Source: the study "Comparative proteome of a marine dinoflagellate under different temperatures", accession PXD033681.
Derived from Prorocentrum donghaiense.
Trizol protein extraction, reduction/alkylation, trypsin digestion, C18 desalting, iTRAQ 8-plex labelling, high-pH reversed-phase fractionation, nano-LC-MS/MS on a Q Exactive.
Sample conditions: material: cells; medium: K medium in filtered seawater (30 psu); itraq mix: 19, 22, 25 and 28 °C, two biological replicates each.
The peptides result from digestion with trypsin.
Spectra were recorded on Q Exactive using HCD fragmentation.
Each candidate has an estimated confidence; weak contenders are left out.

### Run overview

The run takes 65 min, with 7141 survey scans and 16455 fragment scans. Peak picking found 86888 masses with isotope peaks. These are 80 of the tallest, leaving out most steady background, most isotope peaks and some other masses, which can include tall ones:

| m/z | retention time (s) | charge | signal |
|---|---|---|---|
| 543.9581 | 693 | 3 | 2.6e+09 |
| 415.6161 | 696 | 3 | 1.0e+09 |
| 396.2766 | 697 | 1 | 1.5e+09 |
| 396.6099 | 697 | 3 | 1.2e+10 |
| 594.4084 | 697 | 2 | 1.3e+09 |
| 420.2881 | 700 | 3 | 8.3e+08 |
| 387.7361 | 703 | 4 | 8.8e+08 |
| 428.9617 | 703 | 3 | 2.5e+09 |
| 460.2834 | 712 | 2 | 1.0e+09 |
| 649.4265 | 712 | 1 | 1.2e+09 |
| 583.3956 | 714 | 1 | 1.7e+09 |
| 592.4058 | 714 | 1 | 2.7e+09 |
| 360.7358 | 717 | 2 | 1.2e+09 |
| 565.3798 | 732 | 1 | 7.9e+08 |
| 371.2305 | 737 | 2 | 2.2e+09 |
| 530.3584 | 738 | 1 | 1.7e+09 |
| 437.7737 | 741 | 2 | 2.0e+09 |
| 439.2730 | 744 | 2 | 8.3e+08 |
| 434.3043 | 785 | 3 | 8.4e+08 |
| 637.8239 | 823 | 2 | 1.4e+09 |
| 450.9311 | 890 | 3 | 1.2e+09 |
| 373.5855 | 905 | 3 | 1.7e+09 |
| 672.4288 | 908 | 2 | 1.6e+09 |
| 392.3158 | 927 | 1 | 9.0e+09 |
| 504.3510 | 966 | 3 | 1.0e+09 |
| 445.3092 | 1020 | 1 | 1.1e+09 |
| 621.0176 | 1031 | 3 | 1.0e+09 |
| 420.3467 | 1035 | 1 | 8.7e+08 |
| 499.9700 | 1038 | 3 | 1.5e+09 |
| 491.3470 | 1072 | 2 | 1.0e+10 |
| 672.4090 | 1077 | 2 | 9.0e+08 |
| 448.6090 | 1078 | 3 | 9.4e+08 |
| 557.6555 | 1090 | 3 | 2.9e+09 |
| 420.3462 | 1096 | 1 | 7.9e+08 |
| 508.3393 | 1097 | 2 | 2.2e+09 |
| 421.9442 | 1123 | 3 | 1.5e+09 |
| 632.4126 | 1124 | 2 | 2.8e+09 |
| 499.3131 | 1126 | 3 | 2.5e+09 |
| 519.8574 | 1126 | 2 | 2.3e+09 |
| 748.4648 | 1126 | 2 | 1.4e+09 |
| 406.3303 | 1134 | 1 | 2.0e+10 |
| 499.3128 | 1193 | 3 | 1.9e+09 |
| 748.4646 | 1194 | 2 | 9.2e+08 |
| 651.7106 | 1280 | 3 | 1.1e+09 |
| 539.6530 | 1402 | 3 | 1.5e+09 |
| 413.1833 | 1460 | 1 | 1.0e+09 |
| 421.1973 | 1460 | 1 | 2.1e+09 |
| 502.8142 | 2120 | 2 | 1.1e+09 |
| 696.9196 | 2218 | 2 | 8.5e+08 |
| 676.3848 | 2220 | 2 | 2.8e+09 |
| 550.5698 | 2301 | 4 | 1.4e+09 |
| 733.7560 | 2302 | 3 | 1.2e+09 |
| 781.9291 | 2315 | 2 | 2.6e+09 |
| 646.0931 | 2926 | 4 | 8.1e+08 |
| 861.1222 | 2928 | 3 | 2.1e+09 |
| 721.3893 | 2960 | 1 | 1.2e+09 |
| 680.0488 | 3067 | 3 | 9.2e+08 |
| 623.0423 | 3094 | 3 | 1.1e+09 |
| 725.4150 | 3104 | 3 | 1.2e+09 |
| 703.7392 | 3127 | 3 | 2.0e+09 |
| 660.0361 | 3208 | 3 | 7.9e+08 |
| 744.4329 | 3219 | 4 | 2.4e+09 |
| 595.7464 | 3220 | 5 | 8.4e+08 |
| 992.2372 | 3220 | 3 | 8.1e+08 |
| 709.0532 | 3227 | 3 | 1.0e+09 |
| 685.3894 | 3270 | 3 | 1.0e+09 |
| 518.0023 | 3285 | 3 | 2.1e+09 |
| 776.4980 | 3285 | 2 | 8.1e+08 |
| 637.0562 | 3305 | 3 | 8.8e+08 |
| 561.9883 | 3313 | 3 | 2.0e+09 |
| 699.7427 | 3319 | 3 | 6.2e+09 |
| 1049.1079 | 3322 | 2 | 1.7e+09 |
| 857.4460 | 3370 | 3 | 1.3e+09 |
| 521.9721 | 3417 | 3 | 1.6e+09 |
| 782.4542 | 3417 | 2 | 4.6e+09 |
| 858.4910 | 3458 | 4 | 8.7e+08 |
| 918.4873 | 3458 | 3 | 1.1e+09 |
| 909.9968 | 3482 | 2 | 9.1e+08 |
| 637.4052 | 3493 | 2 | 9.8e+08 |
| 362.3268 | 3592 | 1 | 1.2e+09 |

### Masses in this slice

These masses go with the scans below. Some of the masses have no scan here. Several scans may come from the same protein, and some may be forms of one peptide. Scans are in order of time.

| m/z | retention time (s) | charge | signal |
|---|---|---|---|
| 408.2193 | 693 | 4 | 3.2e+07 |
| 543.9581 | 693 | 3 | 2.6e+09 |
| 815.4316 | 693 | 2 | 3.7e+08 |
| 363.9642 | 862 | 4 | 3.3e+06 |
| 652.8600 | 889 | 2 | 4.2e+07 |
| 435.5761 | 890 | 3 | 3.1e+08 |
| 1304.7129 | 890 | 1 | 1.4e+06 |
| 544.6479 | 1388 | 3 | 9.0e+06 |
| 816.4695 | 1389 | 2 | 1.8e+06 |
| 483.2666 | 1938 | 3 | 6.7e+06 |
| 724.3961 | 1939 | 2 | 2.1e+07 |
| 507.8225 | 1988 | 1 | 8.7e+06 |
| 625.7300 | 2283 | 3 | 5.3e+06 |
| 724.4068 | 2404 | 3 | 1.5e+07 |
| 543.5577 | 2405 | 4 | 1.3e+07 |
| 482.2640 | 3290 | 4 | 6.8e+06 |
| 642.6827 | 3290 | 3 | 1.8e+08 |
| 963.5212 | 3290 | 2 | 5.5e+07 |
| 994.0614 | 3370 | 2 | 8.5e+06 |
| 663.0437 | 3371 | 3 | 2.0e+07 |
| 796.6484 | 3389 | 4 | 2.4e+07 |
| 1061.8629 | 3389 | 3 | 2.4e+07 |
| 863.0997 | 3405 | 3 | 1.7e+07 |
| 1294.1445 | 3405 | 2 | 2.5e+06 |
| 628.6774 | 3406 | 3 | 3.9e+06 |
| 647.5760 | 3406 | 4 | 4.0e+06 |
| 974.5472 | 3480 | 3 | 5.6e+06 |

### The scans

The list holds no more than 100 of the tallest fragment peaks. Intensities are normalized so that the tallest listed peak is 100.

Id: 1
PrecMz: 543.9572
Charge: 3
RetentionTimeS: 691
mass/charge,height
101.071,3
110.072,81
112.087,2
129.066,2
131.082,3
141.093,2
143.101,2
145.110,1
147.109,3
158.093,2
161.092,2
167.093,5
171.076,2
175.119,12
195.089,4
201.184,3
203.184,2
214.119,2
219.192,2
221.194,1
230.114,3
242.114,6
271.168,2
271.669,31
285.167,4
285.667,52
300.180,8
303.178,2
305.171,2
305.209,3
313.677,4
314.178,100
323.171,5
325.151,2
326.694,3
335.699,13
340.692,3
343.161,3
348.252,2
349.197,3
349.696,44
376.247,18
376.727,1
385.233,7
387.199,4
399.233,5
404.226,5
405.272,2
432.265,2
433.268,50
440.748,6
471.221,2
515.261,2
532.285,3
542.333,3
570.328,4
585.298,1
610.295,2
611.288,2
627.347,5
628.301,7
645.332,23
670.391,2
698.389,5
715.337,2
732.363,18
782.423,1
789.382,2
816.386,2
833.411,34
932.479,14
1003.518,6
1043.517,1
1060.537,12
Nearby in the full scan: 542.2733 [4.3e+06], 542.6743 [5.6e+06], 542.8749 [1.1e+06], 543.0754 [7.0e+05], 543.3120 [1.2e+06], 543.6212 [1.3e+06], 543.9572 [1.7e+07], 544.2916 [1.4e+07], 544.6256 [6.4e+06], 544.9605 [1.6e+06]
Best candidate: (itraq8)-AGHGAVTSP(ox)QTQR
Reliability: 90%
Labelled peaks: 175.119 -> y1 +R | 303.178 -> y2 +Q | 404.226 -> y3 +T | 532.285 -> y4 +Q | 645.332 -> y5 +P(ox) | 323.171 -> y5++ | 732.363 -> y6 +S | 833.411 -> y7 +T | 932.479 -> y8 +V | 1003.518 -> y9 +A | 1060.537 -> y10 +G | 376.247 -> b1 +(itraq8)-A | 433.268 -> b2 +G | 570.328 -> b3 +H | 285.667 -> b3++ | 627.347 -> b4 +G | 314.178 -> b4++ | 698.389 -> b5 +A | 349.696 -> b5++ | 399.233 -> b6++ +V | 158.093 -> y1-NH3 | 285.167 -> y2-H2O | 387.199 -> y3-NH3 | 515.261 -> y4-NH3 | 628.301 -> y5-NH3 | 715.337 -> y6-NH3 | 816.386 -> y7-NH3 | 1043.517 -> y10-NH3 | 305.171 -> b4-H2O++ | 340.692 -> b5-H2O++ | 440.748 -> b7-H2O++ | 348.252 -> a1 | 405.272 -> a2 | 542.333 -> a3 | 670.391 -> a5 | 129.066 -> internal GA | 167.093 -> internal GH-CO | 195.089 -> internal GH | 214.119 -> internal P(ox)Q-CO | 230.114 -> internal QT | 242.114 -> internal P(ox)Q | 325.151 -> internal P(ox)QT-H2O | 343.161 -> internal P(ox)QT | 471.221 -> internal P(ox)QTQ | 101.071 -> Q immonium | 110.072 -> H immonium | 112.087 -> R-NH3 immonium

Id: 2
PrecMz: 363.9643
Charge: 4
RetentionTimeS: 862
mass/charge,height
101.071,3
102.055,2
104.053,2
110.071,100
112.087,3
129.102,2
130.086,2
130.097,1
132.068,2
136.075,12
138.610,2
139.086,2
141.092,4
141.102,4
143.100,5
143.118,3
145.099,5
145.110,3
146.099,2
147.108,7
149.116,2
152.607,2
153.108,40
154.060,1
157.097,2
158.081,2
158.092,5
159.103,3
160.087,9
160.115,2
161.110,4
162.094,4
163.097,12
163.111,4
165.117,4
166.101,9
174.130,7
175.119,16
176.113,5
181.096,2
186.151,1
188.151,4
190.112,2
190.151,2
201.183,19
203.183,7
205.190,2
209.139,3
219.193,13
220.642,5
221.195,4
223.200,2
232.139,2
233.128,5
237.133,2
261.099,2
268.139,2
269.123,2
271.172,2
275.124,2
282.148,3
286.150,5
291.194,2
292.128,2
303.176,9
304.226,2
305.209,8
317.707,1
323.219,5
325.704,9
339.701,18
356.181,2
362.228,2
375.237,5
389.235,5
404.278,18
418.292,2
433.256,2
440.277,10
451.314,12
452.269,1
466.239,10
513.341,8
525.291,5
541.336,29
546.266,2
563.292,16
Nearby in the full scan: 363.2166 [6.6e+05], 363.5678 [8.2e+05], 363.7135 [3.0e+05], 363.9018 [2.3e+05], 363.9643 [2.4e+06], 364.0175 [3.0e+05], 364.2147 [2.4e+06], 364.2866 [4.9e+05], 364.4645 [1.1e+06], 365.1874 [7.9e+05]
Best candidate: (itraq8)-VHHVLPYQR
Reliability: 99%
Labelled peaks: 175.119 -> y1 +R | 303.176 -> y2 +Q | 466.239 -> y3 +Y | 563.292 -> y4 +P | 282.148 -> y4++ | 404.278 -> b1 +(itraq8)-V | 541.336 -> b2 +H | 271.172 -> b2++ | 339.701 -> b3++ +H | 389.235 -> b4++ +V | 158.092 -> y1-NH3 | 286.150 -> y2-NH3 | 546.266 -> y4-NH3 | 513.341 -> a2 | 209.139 -> internal HV-CO | 237.133 -> internal HV | 275.124 -> internal HH | 292.128 -> internal YQ | 101.071 -> Q immonium | 110.071 -> H immonium | 112.087 -> R-NH3 immonium | 136.075 -> Y immonium | 305.209 -> tag ion

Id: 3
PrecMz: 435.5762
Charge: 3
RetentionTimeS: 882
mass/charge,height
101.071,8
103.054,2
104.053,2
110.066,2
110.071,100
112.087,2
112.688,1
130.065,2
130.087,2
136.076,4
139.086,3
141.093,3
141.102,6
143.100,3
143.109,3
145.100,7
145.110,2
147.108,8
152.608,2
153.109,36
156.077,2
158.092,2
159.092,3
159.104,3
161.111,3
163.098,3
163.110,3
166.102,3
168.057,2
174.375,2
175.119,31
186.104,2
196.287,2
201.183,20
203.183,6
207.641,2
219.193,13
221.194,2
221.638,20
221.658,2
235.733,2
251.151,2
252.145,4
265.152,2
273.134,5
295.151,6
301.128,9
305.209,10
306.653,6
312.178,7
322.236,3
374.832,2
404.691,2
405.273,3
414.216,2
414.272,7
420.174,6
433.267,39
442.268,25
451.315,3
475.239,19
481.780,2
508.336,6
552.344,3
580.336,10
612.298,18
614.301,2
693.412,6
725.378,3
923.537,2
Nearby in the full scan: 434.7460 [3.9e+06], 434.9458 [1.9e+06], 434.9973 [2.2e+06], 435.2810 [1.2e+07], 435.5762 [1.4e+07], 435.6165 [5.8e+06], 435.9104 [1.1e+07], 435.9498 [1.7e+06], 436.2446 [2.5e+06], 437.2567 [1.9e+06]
Best candidate: (itraq8)-QFLHYHR
Reliability: 98%
Labelled peaks: 175.119 -> y1 +R | 312.178 -> y2 +H | 475.239 -> y3 +Y | 612.298 -> y4 +H | 306.653 -> y4++ | 725.378 -> y5 +L | 433.267 -> b1 +(itraq8)-Q | 580.336 -> b2 +F | 693.412 -> b3 +L | 158.092 -> y1-NH3 | 295.151 -> y2-NH3 | 405.273 -> a1 | 552.344 -> a2 | 251.151 -> internal LH | 273.134 -> internal HY-CO | 301.128 -> internal HY | 101.071 -> Q immonium | 110.071 -> H immonium | 112.087 -> R-NH3 immonium | 136.076 -> Y immonium | 305.209 -> tag ion

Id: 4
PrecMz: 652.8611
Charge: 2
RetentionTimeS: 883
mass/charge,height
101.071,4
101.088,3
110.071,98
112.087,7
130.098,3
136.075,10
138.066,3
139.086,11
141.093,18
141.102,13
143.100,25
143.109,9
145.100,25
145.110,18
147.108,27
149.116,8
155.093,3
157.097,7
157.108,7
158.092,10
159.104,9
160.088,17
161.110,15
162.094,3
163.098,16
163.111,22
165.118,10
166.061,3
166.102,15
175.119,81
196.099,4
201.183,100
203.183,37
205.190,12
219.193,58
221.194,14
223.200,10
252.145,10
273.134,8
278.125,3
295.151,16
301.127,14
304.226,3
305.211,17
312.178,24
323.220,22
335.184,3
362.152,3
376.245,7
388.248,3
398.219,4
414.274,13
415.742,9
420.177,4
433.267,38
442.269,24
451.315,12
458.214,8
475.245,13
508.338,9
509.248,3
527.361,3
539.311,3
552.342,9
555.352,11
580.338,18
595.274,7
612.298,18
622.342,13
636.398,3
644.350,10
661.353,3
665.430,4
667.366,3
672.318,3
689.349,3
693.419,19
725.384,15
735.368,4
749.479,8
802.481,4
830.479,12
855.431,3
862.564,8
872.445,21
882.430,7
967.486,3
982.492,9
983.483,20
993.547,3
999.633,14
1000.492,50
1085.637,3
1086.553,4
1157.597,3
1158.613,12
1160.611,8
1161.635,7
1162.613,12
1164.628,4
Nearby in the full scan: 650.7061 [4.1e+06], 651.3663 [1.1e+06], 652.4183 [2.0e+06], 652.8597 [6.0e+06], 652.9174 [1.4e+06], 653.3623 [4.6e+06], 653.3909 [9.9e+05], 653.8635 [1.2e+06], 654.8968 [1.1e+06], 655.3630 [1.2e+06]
Same neutral mass as scan 3, in a different charge state and at about the same time. Recurring here: that scan's b1, b2, b3, y1, y2, y3, y4 and y5.
Best candidate: (itraq8)-QFLHYHR
Reliability: 99%
Labelled peaks: 175.119 -> y1 +R | 312.178 -> y2 +H | 475.245 -> y3 +Y | 612.298 -> y4 +H | 725.384 -> y5 +L | 872.445 -> y6 +F | 433.267 -> b1 +(itraq8)-Q | 580.338 -> b2 +F | 693.419 -> b3 +L | 830.479 -> b4 +H | 415.742 -> b4++ | 993.547 -> b5 +Y | 157.108 -> y1-H2O | 158.092 -> y1-NH3 | 295.151 -> y2-NH3 | 458.214 -> y3-NH3 | 595.274 -> y4-NH3 | 855.431 -> y6-NH3 | 552.342 -> a2 | 665.430 -> a3 | 802.481 -> a4 | 644.350 -> precursor-NH3++ | 398.219 -> internal FLH | 101.071 -> Q immonium | 110.071 -> H immonium | 112.087 -> R-NH3 immonium | 136.075 -> Y immonium | 305.211 -> tag ion

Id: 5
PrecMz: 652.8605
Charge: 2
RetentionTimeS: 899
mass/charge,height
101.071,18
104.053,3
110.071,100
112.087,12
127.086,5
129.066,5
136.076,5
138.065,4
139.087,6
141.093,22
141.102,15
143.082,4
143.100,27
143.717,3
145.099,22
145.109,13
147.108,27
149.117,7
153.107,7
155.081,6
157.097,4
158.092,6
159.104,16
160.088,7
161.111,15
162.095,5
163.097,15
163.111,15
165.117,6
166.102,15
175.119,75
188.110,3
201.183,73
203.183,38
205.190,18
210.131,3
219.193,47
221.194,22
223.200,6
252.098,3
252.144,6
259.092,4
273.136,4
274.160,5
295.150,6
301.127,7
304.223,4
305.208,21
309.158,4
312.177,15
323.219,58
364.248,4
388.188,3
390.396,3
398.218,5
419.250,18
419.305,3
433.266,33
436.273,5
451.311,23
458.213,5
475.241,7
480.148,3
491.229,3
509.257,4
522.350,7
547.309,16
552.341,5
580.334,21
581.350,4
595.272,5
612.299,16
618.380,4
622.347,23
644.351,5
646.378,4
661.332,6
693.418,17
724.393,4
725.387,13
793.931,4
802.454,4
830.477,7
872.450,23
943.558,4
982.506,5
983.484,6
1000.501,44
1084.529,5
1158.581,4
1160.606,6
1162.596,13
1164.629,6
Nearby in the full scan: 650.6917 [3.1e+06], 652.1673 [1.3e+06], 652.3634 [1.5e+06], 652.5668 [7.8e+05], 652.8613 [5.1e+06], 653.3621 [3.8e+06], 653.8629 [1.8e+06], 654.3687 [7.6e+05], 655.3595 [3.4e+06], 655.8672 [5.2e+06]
The same neutral mass as scan 3, at another charge and at about the same time. The peaks in common include scan 3's b1, b2, b3, y1, y2, y3, y4 and y5.
Best candidate: (itraq8)-QFLHYHR
Reliability: 98%
Labelled peaks: 175.119 -> y1 +R | 312.177 -> y2 +H | 475.241 -> y3 +Y | 612.299 -> y4 +H | 725.387 -> y5 +L | 872.450 -> y6 +F | 433.266 -> b1 +(itraq8)-Q | 580.334 -> b2 +F | 693.418 -> b3 +L | 830.477 -> b4 +H | 158.092 -> y1-NH3 | 295.150 -> y2-NH3 | 458.213 -> y3-NH3 | 595.272 -> y4-NH3 | 552.341 -> a2 | 644.351 -> precursor-NH3++ | 398.218 -> internal FLH | 101.071 -> Q immonium | 110.071 -> H immonium | 112.087 -> R-NH3 immonium | 136.076 -> Y immonium

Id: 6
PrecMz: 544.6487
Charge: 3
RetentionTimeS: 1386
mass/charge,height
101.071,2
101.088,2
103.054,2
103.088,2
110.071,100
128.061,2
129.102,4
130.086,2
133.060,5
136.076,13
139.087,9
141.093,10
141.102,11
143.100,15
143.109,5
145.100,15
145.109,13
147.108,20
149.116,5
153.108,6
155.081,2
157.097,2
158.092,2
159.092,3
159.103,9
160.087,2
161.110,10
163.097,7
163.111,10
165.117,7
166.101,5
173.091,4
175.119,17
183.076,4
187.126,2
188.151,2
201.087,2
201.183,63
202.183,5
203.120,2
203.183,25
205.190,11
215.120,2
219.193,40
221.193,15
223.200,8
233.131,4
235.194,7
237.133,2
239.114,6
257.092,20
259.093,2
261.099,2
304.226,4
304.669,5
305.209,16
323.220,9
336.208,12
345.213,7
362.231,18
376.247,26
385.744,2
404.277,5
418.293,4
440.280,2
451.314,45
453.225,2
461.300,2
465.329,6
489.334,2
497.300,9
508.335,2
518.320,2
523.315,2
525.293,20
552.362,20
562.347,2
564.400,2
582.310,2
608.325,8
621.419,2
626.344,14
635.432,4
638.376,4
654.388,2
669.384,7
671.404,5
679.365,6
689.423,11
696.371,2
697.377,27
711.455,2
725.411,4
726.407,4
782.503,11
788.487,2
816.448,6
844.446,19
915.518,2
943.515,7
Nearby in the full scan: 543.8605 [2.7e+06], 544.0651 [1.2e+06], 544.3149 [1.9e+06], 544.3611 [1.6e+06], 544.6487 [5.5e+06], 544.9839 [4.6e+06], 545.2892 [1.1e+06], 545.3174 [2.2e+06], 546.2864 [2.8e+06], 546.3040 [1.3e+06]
Best candidate: (itraq8)-GYTAFVHTK(itraq8)
Reliability: 99%
Labelled peaks: 451.314 -> y1 +K(itraq8) | 552.362 -> y2 +T | 689.423 -> y3 +H | 345.213 -> y3++ | 788.487 -> y4 +V | 362.231 -> b1 +(itraq8)-G | 525.293 -> b2 +Y | 626.344 -> b3 +T | 697.377 -> b4 +A | 844.446 -> b5 +F | 943.515 -> b6 +V | 671.404 -> y3-H2O | 336.208 -> y3-H2O++ | 385.744 -> y4-H2O++ | 608.325 -> b3-H2O | 679.365 -> b4-H2O | 582.310 -> b8-H2O++ | 497.300 -> a2 | 669.384 -> a4 | 816.448 -> a5 | 915.518 -> a6 | 110.071 -> H immonium | 136.076 -> Y immonium | 305.209 -> tag ion

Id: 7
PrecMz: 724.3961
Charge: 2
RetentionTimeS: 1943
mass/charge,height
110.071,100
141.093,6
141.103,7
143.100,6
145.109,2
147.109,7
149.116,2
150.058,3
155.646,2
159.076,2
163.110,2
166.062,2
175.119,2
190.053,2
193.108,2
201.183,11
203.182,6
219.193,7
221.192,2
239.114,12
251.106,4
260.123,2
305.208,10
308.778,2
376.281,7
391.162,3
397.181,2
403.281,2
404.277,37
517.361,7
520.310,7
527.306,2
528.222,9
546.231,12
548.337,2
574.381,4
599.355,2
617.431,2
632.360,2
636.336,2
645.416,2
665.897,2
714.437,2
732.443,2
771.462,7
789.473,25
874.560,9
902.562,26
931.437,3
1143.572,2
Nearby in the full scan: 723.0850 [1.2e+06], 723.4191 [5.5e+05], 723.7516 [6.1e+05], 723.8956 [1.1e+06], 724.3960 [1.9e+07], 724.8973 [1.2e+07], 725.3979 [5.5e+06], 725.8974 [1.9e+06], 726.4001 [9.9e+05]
Best candidate: (itraq8)-VIGASGIHTGTM
Reliability: 99%
Labelled peaks: 150.058 -> y1 +M | 251.106 -> y2 +T | 546.231 -> y5 +HTG | 931.437 -> y10 | 404.277 -> b1 +(itraq8)-V | 517.361 -> b2 +I | 574.381 -> b3 +G | 645.416 -> b4 +A | 732.443 -> b5 +S | 789.473 -> b6 +G | 902.562 -> b7 +I | 520.310 -> b8++ +H | 599.355 -> b10++ +TG | 391.162 -> y4-H2O | 528.222 -> y5-H2O | 714.437 -> b5-H2O | 771.462 -> b6-H2O | 376.281 -> a1 | 874.560 -> a7 | 159.076 -> internal AS | 239.114 -> internal HT | 260.123 -> internal TGT | 397.181 -> internal HTGT | 110.071 -> H immonium | 305.208 -> tag ion

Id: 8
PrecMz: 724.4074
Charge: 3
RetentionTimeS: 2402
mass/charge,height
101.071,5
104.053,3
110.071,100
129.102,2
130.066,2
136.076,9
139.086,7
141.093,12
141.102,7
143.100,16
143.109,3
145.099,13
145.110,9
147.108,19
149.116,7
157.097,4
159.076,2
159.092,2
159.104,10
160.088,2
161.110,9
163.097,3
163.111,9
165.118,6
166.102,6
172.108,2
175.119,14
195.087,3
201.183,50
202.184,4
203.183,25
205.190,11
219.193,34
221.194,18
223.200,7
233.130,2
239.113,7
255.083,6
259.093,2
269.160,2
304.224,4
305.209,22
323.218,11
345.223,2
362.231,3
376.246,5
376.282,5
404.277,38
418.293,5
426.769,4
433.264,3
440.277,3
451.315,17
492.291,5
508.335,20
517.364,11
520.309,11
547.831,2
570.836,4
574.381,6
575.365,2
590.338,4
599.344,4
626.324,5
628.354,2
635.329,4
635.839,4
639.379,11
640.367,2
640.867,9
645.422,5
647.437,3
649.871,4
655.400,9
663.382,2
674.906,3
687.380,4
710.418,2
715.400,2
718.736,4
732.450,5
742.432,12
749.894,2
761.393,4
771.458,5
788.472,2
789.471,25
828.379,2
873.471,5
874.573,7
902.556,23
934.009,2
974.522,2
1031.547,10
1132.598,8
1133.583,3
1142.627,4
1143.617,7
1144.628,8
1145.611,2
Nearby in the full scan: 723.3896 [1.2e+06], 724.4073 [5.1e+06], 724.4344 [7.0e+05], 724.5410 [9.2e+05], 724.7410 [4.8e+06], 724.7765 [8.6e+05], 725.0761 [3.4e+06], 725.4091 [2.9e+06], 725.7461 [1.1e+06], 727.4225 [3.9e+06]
Against scan 7, the neutral mass is about 723.42 Da heavier. Shared peaks include scan 7's b2, b3, b4, b5, b6, b7, b8++ and b10++. Moved by the same mass: scan 7's y1 to 873.471 (y5 here), y2 to 974.522 (y6 here).
Best candidate: (itraq8)-VIGASGIHTGTMSFGK(itraq8)
Reliability: 99%
Labelled peaks: 451.315 -> y1 +K(itraq8) | 508.335 -> y2 +G | 655.400 -> y3 +F | 742.432 -> y4 +S | 873.471 -> y5 +M | 974.522 -> y6 +T | 1031.547 -> y7 +G | 1132.598 -> y8 +T | 635.329 -> y9++ +H | 404.277 -> b1 +(itraq8)-V | 517.364 -> b2 +I | 574.381 -> b3 +G | 645.422 -> b4 +A | 732.450 -> b5 +S | 789.471 -> b6 +G | 902.556 -> b7 +I | 520.309 -> b8++ +H | 570.836 -> b9++ +T | 599.344 -> b10++ +G | 649.871 -> b11++ +T | 715.400 -> b12++ +M | 626.324 -> y9-H2O++ | 771.458 -> b6-H2O | 590.338 -> b10-H2O++ | 640.867 -> b11-H2O++ | 749.894 -> b13-H2O++ | 376.282 -> a1 | 718.736 -> precursor-NH3+++ | 159.076 -> internal AS | 239.113 -> internal HT | 104.053 -> M immonium | 110.071 -> H immonium | 305.209 -> tag ion

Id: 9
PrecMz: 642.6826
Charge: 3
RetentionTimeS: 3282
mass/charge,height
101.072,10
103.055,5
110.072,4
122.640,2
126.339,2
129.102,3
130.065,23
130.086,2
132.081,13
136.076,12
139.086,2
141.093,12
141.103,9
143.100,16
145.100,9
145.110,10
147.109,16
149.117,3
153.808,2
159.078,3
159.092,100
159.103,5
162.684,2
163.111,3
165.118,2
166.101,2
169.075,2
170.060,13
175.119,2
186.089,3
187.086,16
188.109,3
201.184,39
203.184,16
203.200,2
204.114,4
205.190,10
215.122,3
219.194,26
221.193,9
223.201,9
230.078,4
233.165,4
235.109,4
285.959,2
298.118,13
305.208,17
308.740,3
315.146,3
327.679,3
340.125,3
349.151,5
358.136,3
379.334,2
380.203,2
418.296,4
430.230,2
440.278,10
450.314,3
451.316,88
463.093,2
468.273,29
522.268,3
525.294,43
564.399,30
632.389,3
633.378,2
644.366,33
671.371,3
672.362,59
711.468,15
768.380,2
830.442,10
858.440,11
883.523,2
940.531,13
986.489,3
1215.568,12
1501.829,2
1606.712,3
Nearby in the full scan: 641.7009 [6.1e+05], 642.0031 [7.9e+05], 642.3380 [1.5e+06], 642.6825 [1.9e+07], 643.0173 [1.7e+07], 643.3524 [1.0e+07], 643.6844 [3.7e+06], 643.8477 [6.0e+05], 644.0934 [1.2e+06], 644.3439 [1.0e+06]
Best candidate: (itraq8)-YGFWQGGDFIK(itraq8)
Reliability: 99%
Labelled peaks: 451.316 -> y1 +K(itraq8) | 564.399 -> y2 +I | 711.468 -> y3 +F | 940.531 -> y6 +GGD | 468.273 -> b1 +(itraq8)-Y | 525.294 -> b2 +G | 672.362 -> b3 +F | 858.440 -> b4 +W | 986.489 -> b5 +Q | 1215.568 -> b8 +GGD | 440.278 -> a1 | 644.366 -> a3 | 830.442 -> a4 | 230.078 -> internal GGD | 315.146 -> internal WQ | 358.136 -> internal QGGD | 101.072 -> Q immonium | 136.076 -> Y immonium | 159.092 -> W immonium | 305.208 -> tag ion

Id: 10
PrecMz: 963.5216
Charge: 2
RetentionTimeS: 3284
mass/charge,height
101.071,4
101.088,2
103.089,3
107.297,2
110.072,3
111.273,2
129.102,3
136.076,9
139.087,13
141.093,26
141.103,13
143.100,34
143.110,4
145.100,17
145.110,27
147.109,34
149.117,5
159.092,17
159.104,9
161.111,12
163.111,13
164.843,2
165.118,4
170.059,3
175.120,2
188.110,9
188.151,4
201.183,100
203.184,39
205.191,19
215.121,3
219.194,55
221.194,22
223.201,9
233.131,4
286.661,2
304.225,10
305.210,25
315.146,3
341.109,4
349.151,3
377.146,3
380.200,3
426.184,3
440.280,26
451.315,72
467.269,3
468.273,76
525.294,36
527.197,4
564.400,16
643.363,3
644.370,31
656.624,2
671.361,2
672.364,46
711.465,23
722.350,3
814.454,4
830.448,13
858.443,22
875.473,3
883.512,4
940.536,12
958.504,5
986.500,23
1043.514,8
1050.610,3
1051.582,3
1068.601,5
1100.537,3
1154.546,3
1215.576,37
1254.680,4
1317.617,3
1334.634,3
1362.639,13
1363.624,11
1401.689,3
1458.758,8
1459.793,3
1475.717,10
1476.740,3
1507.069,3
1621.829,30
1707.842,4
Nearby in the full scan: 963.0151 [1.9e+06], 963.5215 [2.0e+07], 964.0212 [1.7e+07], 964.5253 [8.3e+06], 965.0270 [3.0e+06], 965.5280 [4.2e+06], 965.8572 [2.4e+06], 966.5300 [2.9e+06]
Same neutral mass as scan 9, in a different charge state and at about the same time. Recurring here: scan 9's b3, b4, b5, b8, y1, y2, y3 and y6.
Best candidate: (itraq8)-YGFWQGGDFIK(itraq8)
Reliability: 99%
Labelled peaks: 451.315 -> y1 +K(itraq8) | 564.400 -> y2 +I | 711.465 -> y3 +F | 883.512 -> y5 +GD | 940.536 -> y6 +G | 1068.601 -> y7 +Q | 1254.680 -> y8 +W | 1458.758 -> y10 +GF | 468.273 -> b1 +(itraq8)-Y | 525.294 -> b2 +G | 672.364 -> b3 +F | 858.443 -> b4 +W | 986.500 -> b5 +Q | 1043.514 -> b6 +G | 1100.537 -> b7 +G | 1215.576 -> b8 +D | 1362.639 -> b9 +F | 1475.717 -> b10 +I | 1051.582 -> y7-NH3 | 440.280 -> a1 | 644.370 -> a3 | 830.448 -> a4 | 958.504 -> a5 | 1334.634 -> a9 | 315.146 -> internal WQ | 377.146 -> internal GGDF | 101.071 -> Q immonium | 136.076 -> Y immonium | 159.092 -> W immonium | 305.210 -> tag ion

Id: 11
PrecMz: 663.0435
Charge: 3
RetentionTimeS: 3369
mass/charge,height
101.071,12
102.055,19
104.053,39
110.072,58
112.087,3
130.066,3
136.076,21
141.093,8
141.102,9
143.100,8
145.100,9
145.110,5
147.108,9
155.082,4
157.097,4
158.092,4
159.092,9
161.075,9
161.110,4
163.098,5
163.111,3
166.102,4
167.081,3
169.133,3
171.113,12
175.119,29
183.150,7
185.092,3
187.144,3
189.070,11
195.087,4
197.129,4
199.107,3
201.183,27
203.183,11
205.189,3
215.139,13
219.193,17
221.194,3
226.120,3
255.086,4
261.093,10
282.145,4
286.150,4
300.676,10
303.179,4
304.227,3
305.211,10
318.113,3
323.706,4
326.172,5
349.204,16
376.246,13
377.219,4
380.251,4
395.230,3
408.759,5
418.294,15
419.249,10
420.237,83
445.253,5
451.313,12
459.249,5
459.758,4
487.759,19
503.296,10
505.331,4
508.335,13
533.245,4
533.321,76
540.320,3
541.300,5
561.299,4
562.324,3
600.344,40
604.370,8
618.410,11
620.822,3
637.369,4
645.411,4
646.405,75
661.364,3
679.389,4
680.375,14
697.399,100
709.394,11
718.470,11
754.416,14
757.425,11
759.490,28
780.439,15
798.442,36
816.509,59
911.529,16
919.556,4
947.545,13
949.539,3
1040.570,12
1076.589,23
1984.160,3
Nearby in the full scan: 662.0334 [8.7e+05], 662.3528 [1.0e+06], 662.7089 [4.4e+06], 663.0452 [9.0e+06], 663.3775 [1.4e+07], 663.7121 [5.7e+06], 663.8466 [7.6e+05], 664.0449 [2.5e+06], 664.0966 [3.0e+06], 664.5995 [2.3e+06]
Best candidate: (itraq8)-AWFAHGFFPIGK(itraq8) at M+1
Reliability: 90%
Labelled peaks: 451.313 -> y1 +K(itraq8) | 508.335 -> y2 +G | 718.470 -> y4 +PI | 376.246 -> b1 +(itraq8)-A | 562.324 -> b2 +W | 709.394 -> b3 +F | 780.439 -> b4 +A | 459.249 -> b5++ +H | 487.759 -> b6++ +G | 561.299 -> b7++ +F | 110.072 -> H immonium | 159.092 -> W immonium | 305.211 -> tag ion

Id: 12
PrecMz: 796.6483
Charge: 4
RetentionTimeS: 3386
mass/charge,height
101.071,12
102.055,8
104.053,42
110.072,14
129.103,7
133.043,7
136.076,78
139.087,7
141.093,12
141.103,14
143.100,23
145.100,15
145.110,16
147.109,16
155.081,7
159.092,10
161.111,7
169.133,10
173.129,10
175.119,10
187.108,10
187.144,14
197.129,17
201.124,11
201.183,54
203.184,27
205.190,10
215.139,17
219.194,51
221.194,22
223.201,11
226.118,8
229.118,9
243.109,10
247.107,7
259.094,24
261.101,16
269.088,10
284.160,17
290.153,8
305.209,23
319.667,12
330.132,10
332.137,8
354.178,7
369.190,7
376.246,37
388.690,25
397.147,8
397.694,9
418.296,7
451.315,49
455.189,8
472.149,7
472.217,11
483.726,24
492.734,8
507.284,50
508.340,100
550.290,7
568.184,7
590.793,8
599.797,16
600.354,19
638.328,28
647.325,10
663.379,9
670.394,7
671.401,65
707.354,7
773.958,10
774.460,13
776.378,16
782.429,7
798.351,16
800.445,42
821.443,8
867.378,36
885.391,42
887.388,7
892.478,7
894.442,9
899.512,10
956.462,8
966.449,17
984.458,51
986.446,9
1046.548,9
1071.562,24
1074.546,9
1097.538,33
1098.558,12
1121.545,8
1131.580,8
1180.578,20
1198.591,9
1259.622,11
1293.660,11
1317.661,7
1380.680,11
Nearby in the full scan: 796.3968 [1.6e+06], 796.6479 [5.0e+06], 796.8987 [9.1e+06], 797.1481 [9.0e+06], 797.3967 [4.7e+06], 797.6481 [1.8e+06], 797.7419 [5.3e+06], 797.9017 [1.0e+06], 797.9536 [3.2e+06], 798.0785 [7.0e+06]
Best candidate: (itraq8)-AMMC(cam)SVLTLSIGNNQGMGDVEYGK(itraq8)
Reliability: 99%
Labelled peaks: 451.315 -> y1 +K(itraq8) | 508.340 -> y2 +G | 671.401 -> y3 +Y | 800.445 -> y4 +E | 899.512 -> y5 +V | 1071.562 -> y7 +GD | 1259.622 -> y9 +GM | 376.246 -> b1 +(itraq8)-A | 507.284 -> b2 +M | 638.328 -> b3 +M | 798.351 -> b4 +C(cam) | 885.391 -> b5 +S | 984.458 -> b6 +V | 1097.538 -> b7 +L | 1198.591 -> b8 +T | 782.429 -> y4-H2O | 867.378 -> b5-H2O | 966.449 -> b6-H2O | 1180.578 -> b8-H2O | 1293.660 -> b9-H2O | 1380.680 -> b10-H2O | 956.462 -> a6 | 173.129 -> internal LS-CO | 187.108 -> internal SV | 187.144 -> internal LT-CO | 197.129 -> internal LT-H2O | 201.124 -> internal LS | 215.139 -> internal LT | 229.118 -> internal VE | 243.109 -> internal NQ | 101.071 -> Q immonium | 102.055 -> E immonium | 104.053 -> M immonium | 133.043 -> C(cam) immonium | 136.076 -> Y immonium | 305.209 -> tag ion

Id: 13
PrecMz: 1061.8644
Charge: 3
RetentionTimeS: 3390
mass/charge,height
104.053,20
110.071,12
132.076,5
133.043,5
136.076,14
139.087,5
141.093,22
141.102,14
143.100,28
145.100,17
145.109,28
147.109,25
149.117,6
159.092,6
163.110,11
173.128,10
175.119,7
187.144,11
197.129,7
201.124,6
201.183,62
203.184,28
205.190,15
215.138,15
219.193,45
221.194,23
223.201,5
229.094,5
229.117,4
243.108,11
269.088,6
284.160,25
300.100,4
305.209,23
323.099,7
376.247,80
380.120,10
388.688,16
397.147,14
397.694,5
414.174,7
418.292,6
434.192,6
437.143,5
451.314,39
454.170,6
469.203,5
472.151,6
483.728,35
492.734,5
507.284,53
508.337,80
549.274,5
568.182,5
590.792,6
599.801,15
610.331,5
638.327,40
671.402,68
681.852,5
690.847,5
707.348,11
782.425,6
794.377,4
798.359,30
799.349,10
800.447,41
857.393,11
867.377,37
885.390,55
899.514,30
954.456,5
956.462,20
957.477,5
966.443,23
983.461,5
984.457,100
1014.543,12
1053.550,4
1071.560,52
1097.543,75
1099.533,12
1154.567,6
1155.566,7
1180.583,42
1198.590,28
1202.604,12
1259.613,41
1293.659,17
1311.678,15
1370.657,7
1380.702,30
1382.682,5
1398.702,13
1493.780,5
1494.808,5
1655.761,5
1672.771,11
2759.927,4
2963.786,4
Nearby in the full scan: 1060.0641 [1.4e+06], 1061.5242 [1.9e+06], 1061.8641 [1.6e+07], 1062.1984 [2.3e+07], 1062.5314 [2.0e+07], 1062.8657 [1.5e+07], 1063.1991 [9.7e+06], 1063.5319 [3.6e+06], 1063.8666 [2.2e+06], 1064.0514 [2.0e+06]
The same neutral mass as scan 12, at another charge and at about the same time. The peaks in common include scan 12's b8, y1, y2, y3, y4, y5, y7 and y9.
Best candidate: (itraq8)-AMMC(cam)SVLTLSIGNNQGMGDVEYGK(itraq8)
Reliability: 99%
Labelled peaks: 451.314 -> y1 +K(itraq8) | 508.337 -> y2 +G | 671.402 -> y3 +Y | 800.447 -> y4 +E | 899.514 -> y5 +V | 1014.543 -> y6 +D | 1071.560 -> y7 +G | 1202.604 -> y8 +M | 1259.613 -> y9 +G | 1672.771 -> y13 | 376.247 -> b1 +(itraq8)-A | 507.284 -> b2 +M | 638.327 -> b3 +M | 798.359 -> b4 +C(cam) | 885.390 -> b5 +S | 984.457 -> b6 +V | 1097.543 -> b7 +L | 1198.590 -> b8 +T | 1311.678 -> b9 +L | 1398.702 -> b10 +S | 782.425 -> y4-H2O | 1053.550 -> y7-H2O | 1370.657 -> y10-NH3 | 1655.761 -> y13-NH3 | 867.377 -> b5-H2O | 966.443 -> b6-H2O | 1180.583 -> b8-H2O | 1293.659 -> b9-H2O | 1380.702 -> b10-H2O | 1493.780 -> b11-H2O | 610.331 -> a3 | 857.393 -> a5 | 956.462 -> a6 | 173.128 -> internal LS-CO | 187.144 -> internal LT-CO | 197.129 -> internal LT-H2O | 201.124 -> internal LS | 215.138 -> internal LT | 229.094 -> internal NN | 229.117 -> internal VE | 243.108 -> internal NQ | 414.174 -> internal GNNQ | 104.053 -> M immonium | 133.043 -> C(cam) immonium | 136.076 -> Y immonium | 305.209 -> tag ion

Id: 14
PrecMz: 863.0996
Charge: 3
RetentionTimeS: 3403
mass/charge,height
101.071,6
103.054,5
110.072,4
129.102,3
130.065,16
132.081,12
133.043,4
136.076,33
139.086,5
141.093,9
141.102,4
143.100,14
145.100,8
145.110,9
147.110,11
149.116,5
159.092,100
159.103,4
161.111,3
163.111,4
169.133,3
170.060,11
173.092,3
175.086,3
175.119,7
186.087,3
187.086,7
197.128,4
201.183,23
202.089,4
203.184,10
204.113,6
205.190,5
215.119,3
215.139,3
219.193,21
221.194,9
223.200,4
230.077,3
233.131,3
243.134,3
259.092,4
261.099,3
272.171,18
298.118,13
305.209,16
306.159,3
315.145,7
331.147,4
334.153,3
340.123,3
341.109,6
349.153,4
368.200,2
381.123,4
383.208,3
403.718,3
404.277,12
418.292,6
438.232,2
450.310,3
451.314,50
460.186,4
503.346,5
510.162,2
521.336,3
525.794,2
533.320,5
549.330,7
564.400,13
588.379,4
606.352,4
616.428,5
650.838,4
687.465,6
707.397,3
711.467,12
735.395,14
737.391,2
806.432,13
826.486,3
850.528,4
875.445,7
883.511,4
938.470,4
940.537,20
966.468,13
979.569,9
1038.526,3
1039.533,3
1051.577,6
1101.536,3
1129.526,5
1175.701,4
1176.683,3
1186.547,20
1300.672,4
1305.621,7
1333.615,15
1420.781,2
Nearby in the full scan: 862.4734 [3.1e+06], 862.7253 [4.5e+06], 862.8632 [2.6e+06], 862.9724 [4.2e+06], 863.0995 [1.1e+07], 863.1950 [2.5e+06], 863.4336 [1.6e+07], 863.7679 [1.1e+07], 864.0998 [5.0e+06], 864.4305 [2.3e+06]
Relative to scan 10, the neutral mass is about 661.25 Da heavier. Recurring here: that scan's y1, y2, y3, y5 and y6. Shifted by that mass: that scan's b1 to 1129.526 (b7 here), b2 to 1186.547 (b8 here), b3 to 1333.615 (b9 here).
Best candidate: (itraq8)-PFGEAC(cam)YGFWQGGDFIK(itraq8)
Reliability: 99%
Labelled peaks: 451.314 -> y1 +K(itraq8) | 564.400 -> y2 +I | 711.467 -> y3 +F | 826.486 -> y4 +D | 883.511 -> y5 +G | 940.537 -> y6 +G | 549.330 -> b2 +(itraq8)-PF | 606.352 -> b3 +G | 735.395 -> b4 +E | 806.432 -> b5 +A | 966.468 -> b6 +C(cam) | 1129.526 -> b7 +Y | 1186.547 -> b8 +G | 1333.615 -> b9 +F | 1051.577 -> y7-NH3 | 525.794 -> y7-H2O++ | 521.336 -> a2 | 707.397 -> a4 | 938.470 -> a6 | 1101.536 -> a7 | 1305.621 -> a9 | 186.087 -> internal QG | 230.077 -> internal GGD | 306.159 -> internal FW-CO | 315.145 -> internal WQ | 334.153 -> internal FW | 381.123 -> internal C(cam)YG | 101.071 -> Q immonium | 133.043 -> C(cam) immonium | 136.076 -> Y immonium | 159.092 -> W immonium | 305.209 -> tag ion

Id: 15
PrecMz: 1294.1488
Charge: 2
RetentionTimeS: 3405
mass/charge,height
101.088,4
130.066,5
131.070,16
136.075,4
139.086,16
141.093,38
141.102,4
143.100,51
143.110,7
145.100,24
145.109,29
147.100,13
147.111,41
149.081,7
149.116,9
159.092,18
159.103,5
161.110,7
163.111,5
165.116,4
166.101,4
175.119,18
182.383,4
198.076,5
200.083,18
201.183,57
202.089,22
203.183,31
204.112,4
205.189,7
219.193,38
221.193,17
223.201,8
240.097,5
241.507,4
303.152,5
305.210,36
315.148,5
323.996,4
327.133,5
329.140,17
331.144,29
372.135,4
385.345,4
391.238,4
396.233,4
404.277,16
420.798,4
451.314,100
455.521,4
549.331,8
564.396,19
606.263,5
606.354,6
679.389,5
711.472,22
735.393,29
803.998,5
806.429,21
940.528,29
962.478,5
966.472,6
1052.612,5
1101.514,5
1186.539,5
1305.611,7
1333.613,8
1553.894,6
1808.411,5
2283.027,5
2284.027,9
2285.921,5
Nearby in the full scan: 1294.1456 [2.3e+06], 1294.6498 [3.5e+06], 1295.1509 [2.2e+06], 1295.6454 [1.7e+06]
The same neutral mass as scan 14, at another charge and at about the same time. Recurring here: scan 14's b5, b6, b8, b9, y1, y2, y3 and y6.
Best candidate: (itraq8)-PFGEAC(cam)YGFWQGGDFIK(itraq8)
Reliability: 99%
Labelled peaks: 451.314 -> y1 +K(itraq8) | 564.396 -> y2 +I | 711.472 -> y3 +F | 940.528 -> y6 +GGD | 549.331 -> b2 +(itraq8)-PF | 606.354 -> b3 +G | 735.393 -> b4 +E | 806.429 -> b5 +A | 966.472 -> b6 +C(cam) | 1186.539 -> b8 +YG | 1333.613 -> b9 +F | 1305.611 -> a9 | 136.075 -> Y immonium | 159.092 -> W immonium | 305.210 -> tag ion

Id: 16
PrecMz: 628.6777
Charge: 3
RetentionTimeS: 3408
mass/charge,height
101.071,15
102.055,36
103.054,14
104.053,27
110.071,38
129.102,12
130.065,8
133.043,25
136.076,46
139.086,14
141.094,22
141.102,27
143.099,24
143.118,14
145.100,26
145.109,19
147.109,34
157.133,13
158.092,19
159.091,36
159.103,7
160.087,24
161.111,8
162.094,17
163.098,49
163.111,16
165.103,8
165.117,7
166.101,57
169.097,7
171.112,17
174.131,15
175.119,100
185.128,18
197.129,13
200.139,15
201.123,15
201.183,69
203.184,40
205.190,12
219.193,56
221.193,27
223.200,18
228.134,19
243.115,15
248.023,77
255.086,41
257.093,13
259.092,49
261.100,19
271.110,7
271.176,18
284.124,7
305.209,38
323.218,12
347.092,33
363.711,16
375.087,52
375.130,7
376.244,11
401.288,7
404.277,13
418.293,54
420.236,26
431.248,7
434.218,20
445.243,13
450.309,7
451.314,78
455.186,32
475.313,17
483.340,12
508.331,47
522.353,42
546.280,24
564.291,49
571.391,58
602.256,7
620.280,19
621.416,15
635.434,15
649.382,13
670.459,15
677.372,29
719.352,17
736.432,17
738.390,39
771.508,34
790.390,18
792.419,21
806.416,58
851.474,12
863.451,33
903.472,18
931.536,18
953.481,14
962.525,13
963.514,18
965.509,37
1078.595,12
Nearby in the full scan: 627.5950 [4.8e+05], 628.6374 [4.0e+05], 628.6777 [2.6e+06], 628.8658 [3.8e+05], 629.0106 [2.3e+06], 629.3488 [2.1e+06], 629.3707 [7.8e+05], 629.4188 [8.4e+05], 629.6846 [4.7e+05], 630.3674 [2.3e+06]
Best candidate: (itraq8)-DGSIEFC(cam)TVGILLR
Reliability: 99%
Labelled peaks: 175.119 -> y1 +R | 401.288 -> y3 +LL | 571.391 -> y5 +GI | 670.459 -> y6 +V | 771.508 -> y7 +T | 931.536 -> y8 +C(cam) | 1078.595 -> y9 +F | 420.236 -> b1 +(itraq8)-D | 564.291 -> b3 +GS | 677.372 -> b4 +I | 806.416 -> b5 +E | 953.481 -> b6 +F | 158.092 -> y1-NH3 | 271.176 -> y2-NH3 | 546.280 -> b3-H2O | 649.382 -> a4 | 102.055 -> E immonium | 133.043 -> C(cam) immonium | 305.209 -> tag ion

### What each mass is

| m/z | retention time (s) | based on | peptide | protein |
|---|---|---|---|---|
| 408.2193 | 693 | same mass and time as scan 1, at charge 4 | (itraq8)-AGHGAVTSP(ox)QTQR | rbcL |
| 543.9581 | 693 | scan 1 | (itraq8)-AGHGAVTSP(ox)QTQR | rbcL |
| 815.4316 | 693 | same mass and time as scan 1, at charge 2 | (itraq8)-AGHGAVTSP(ox)QTQR | rbcL |
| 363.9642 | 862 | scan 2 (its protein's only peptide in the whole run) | (itraq8)-VHHVLPYQR | Fatty acid desaturase domain-containing protein (A0ABN9RW78) (rests on one peptide) |
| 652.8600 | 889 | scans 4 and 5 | (itraq8)-QFLHYHR | rbcL |
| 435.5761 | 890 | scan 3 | (itraq8)-QFLHYHR | rbcL |
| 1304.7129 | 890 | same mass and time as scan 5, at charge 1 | (itraq8)-QFLHYHR | rbcL |
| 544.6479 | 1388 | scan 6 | (itraq8)-GYTAFVHTK(itraq8) | rbcL |
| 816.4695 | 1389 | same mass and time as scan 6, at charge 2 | (itraq8)-GYTAFVHTK(itraq8) | rbcL |
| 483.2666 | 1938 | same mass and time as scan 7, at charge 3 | (itraq8)-VIGASGIHTGTM | rbcL |
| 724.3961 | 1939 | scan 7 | (itraq8)-VIGASGIHTGTM | rbcL |
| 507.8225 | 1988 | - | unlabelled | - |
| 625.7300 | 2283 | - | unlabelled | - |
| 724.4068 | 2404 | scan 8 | (itraq8)-VIGASGIHTGTMSFGK(itraq8) | rbcL |
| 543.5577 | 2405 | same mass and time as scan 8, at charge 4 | (itraq8)-VIGASGIHTGTMSFGK(itraq8) | rbcL |
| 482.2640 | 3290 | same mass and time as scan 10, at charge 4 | (itraq8)-YGFWQGGDFIK(itraq8) | rbcL |
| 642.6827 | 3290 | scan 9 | (itraq8)-YGFWQGGDFIK(itraq8) | rbcL |
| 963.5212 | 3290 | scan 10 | (itraq8)-YGFWQGGDFIK(itraq8) | rbcL |
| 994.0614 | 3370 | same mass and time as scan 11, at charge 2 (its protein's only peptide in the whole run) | (itraq8)-AWFAHGFFPIGK(itraq8) at M+1 | GYF domain-containing protein (A0ABN9R746) (rests on one peptide) |
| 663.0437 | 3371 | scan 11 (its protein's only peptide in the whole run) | (itraq8)-AWFAHGFFPIGK(itraq8) at M+1 | GYF domain-containing protein (A0ABN9R746) (rests on one peptide) |
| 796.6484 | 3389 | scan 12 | (itraq8)-AMMC(cam)SVLTLSIGNNQGMGDVEYGK(itraq8) | rbcL |
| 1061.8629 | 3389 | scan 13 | (itraq8)-AMMC(cam)SVLTLSIGNNQGMGDVEYGK(itraq8) | rbcL |
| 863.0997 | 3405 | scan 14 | (itraq8)-PFGEAC(cam)YGFWQGGDFIK(itraq8) | rbcL |
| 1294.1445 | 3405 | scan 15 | (itraq8)-PFGEAC(cam)YGFWQGGDFIK(itraq8) | rbcL |
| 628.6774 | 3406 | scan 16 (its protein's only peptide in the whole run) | (itraq8)-DGSIEFC(cam)TVGILLR | RNA helicase (A0ABN9WC76) (rests on one peptide) |
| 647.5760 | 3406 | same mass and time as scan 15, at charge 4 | (itraq8)-PFGEAC(cam)YGFWQGGDFIK(itraq8) | rbcL |
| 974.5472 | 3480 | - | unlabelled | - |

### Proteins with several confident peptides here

- Scans 1, 3, 4, 5, 6, 7, 8, 9, 10, 12, 13, 14 and 15: 8 peptides of ribulose-bisphosphate carboxylase (rbcL, U3NHZ5, Prorocentrum donghaiense). These scans cover residues 143-166, 219-235, 326-354 and 358-373 of its 637 residues.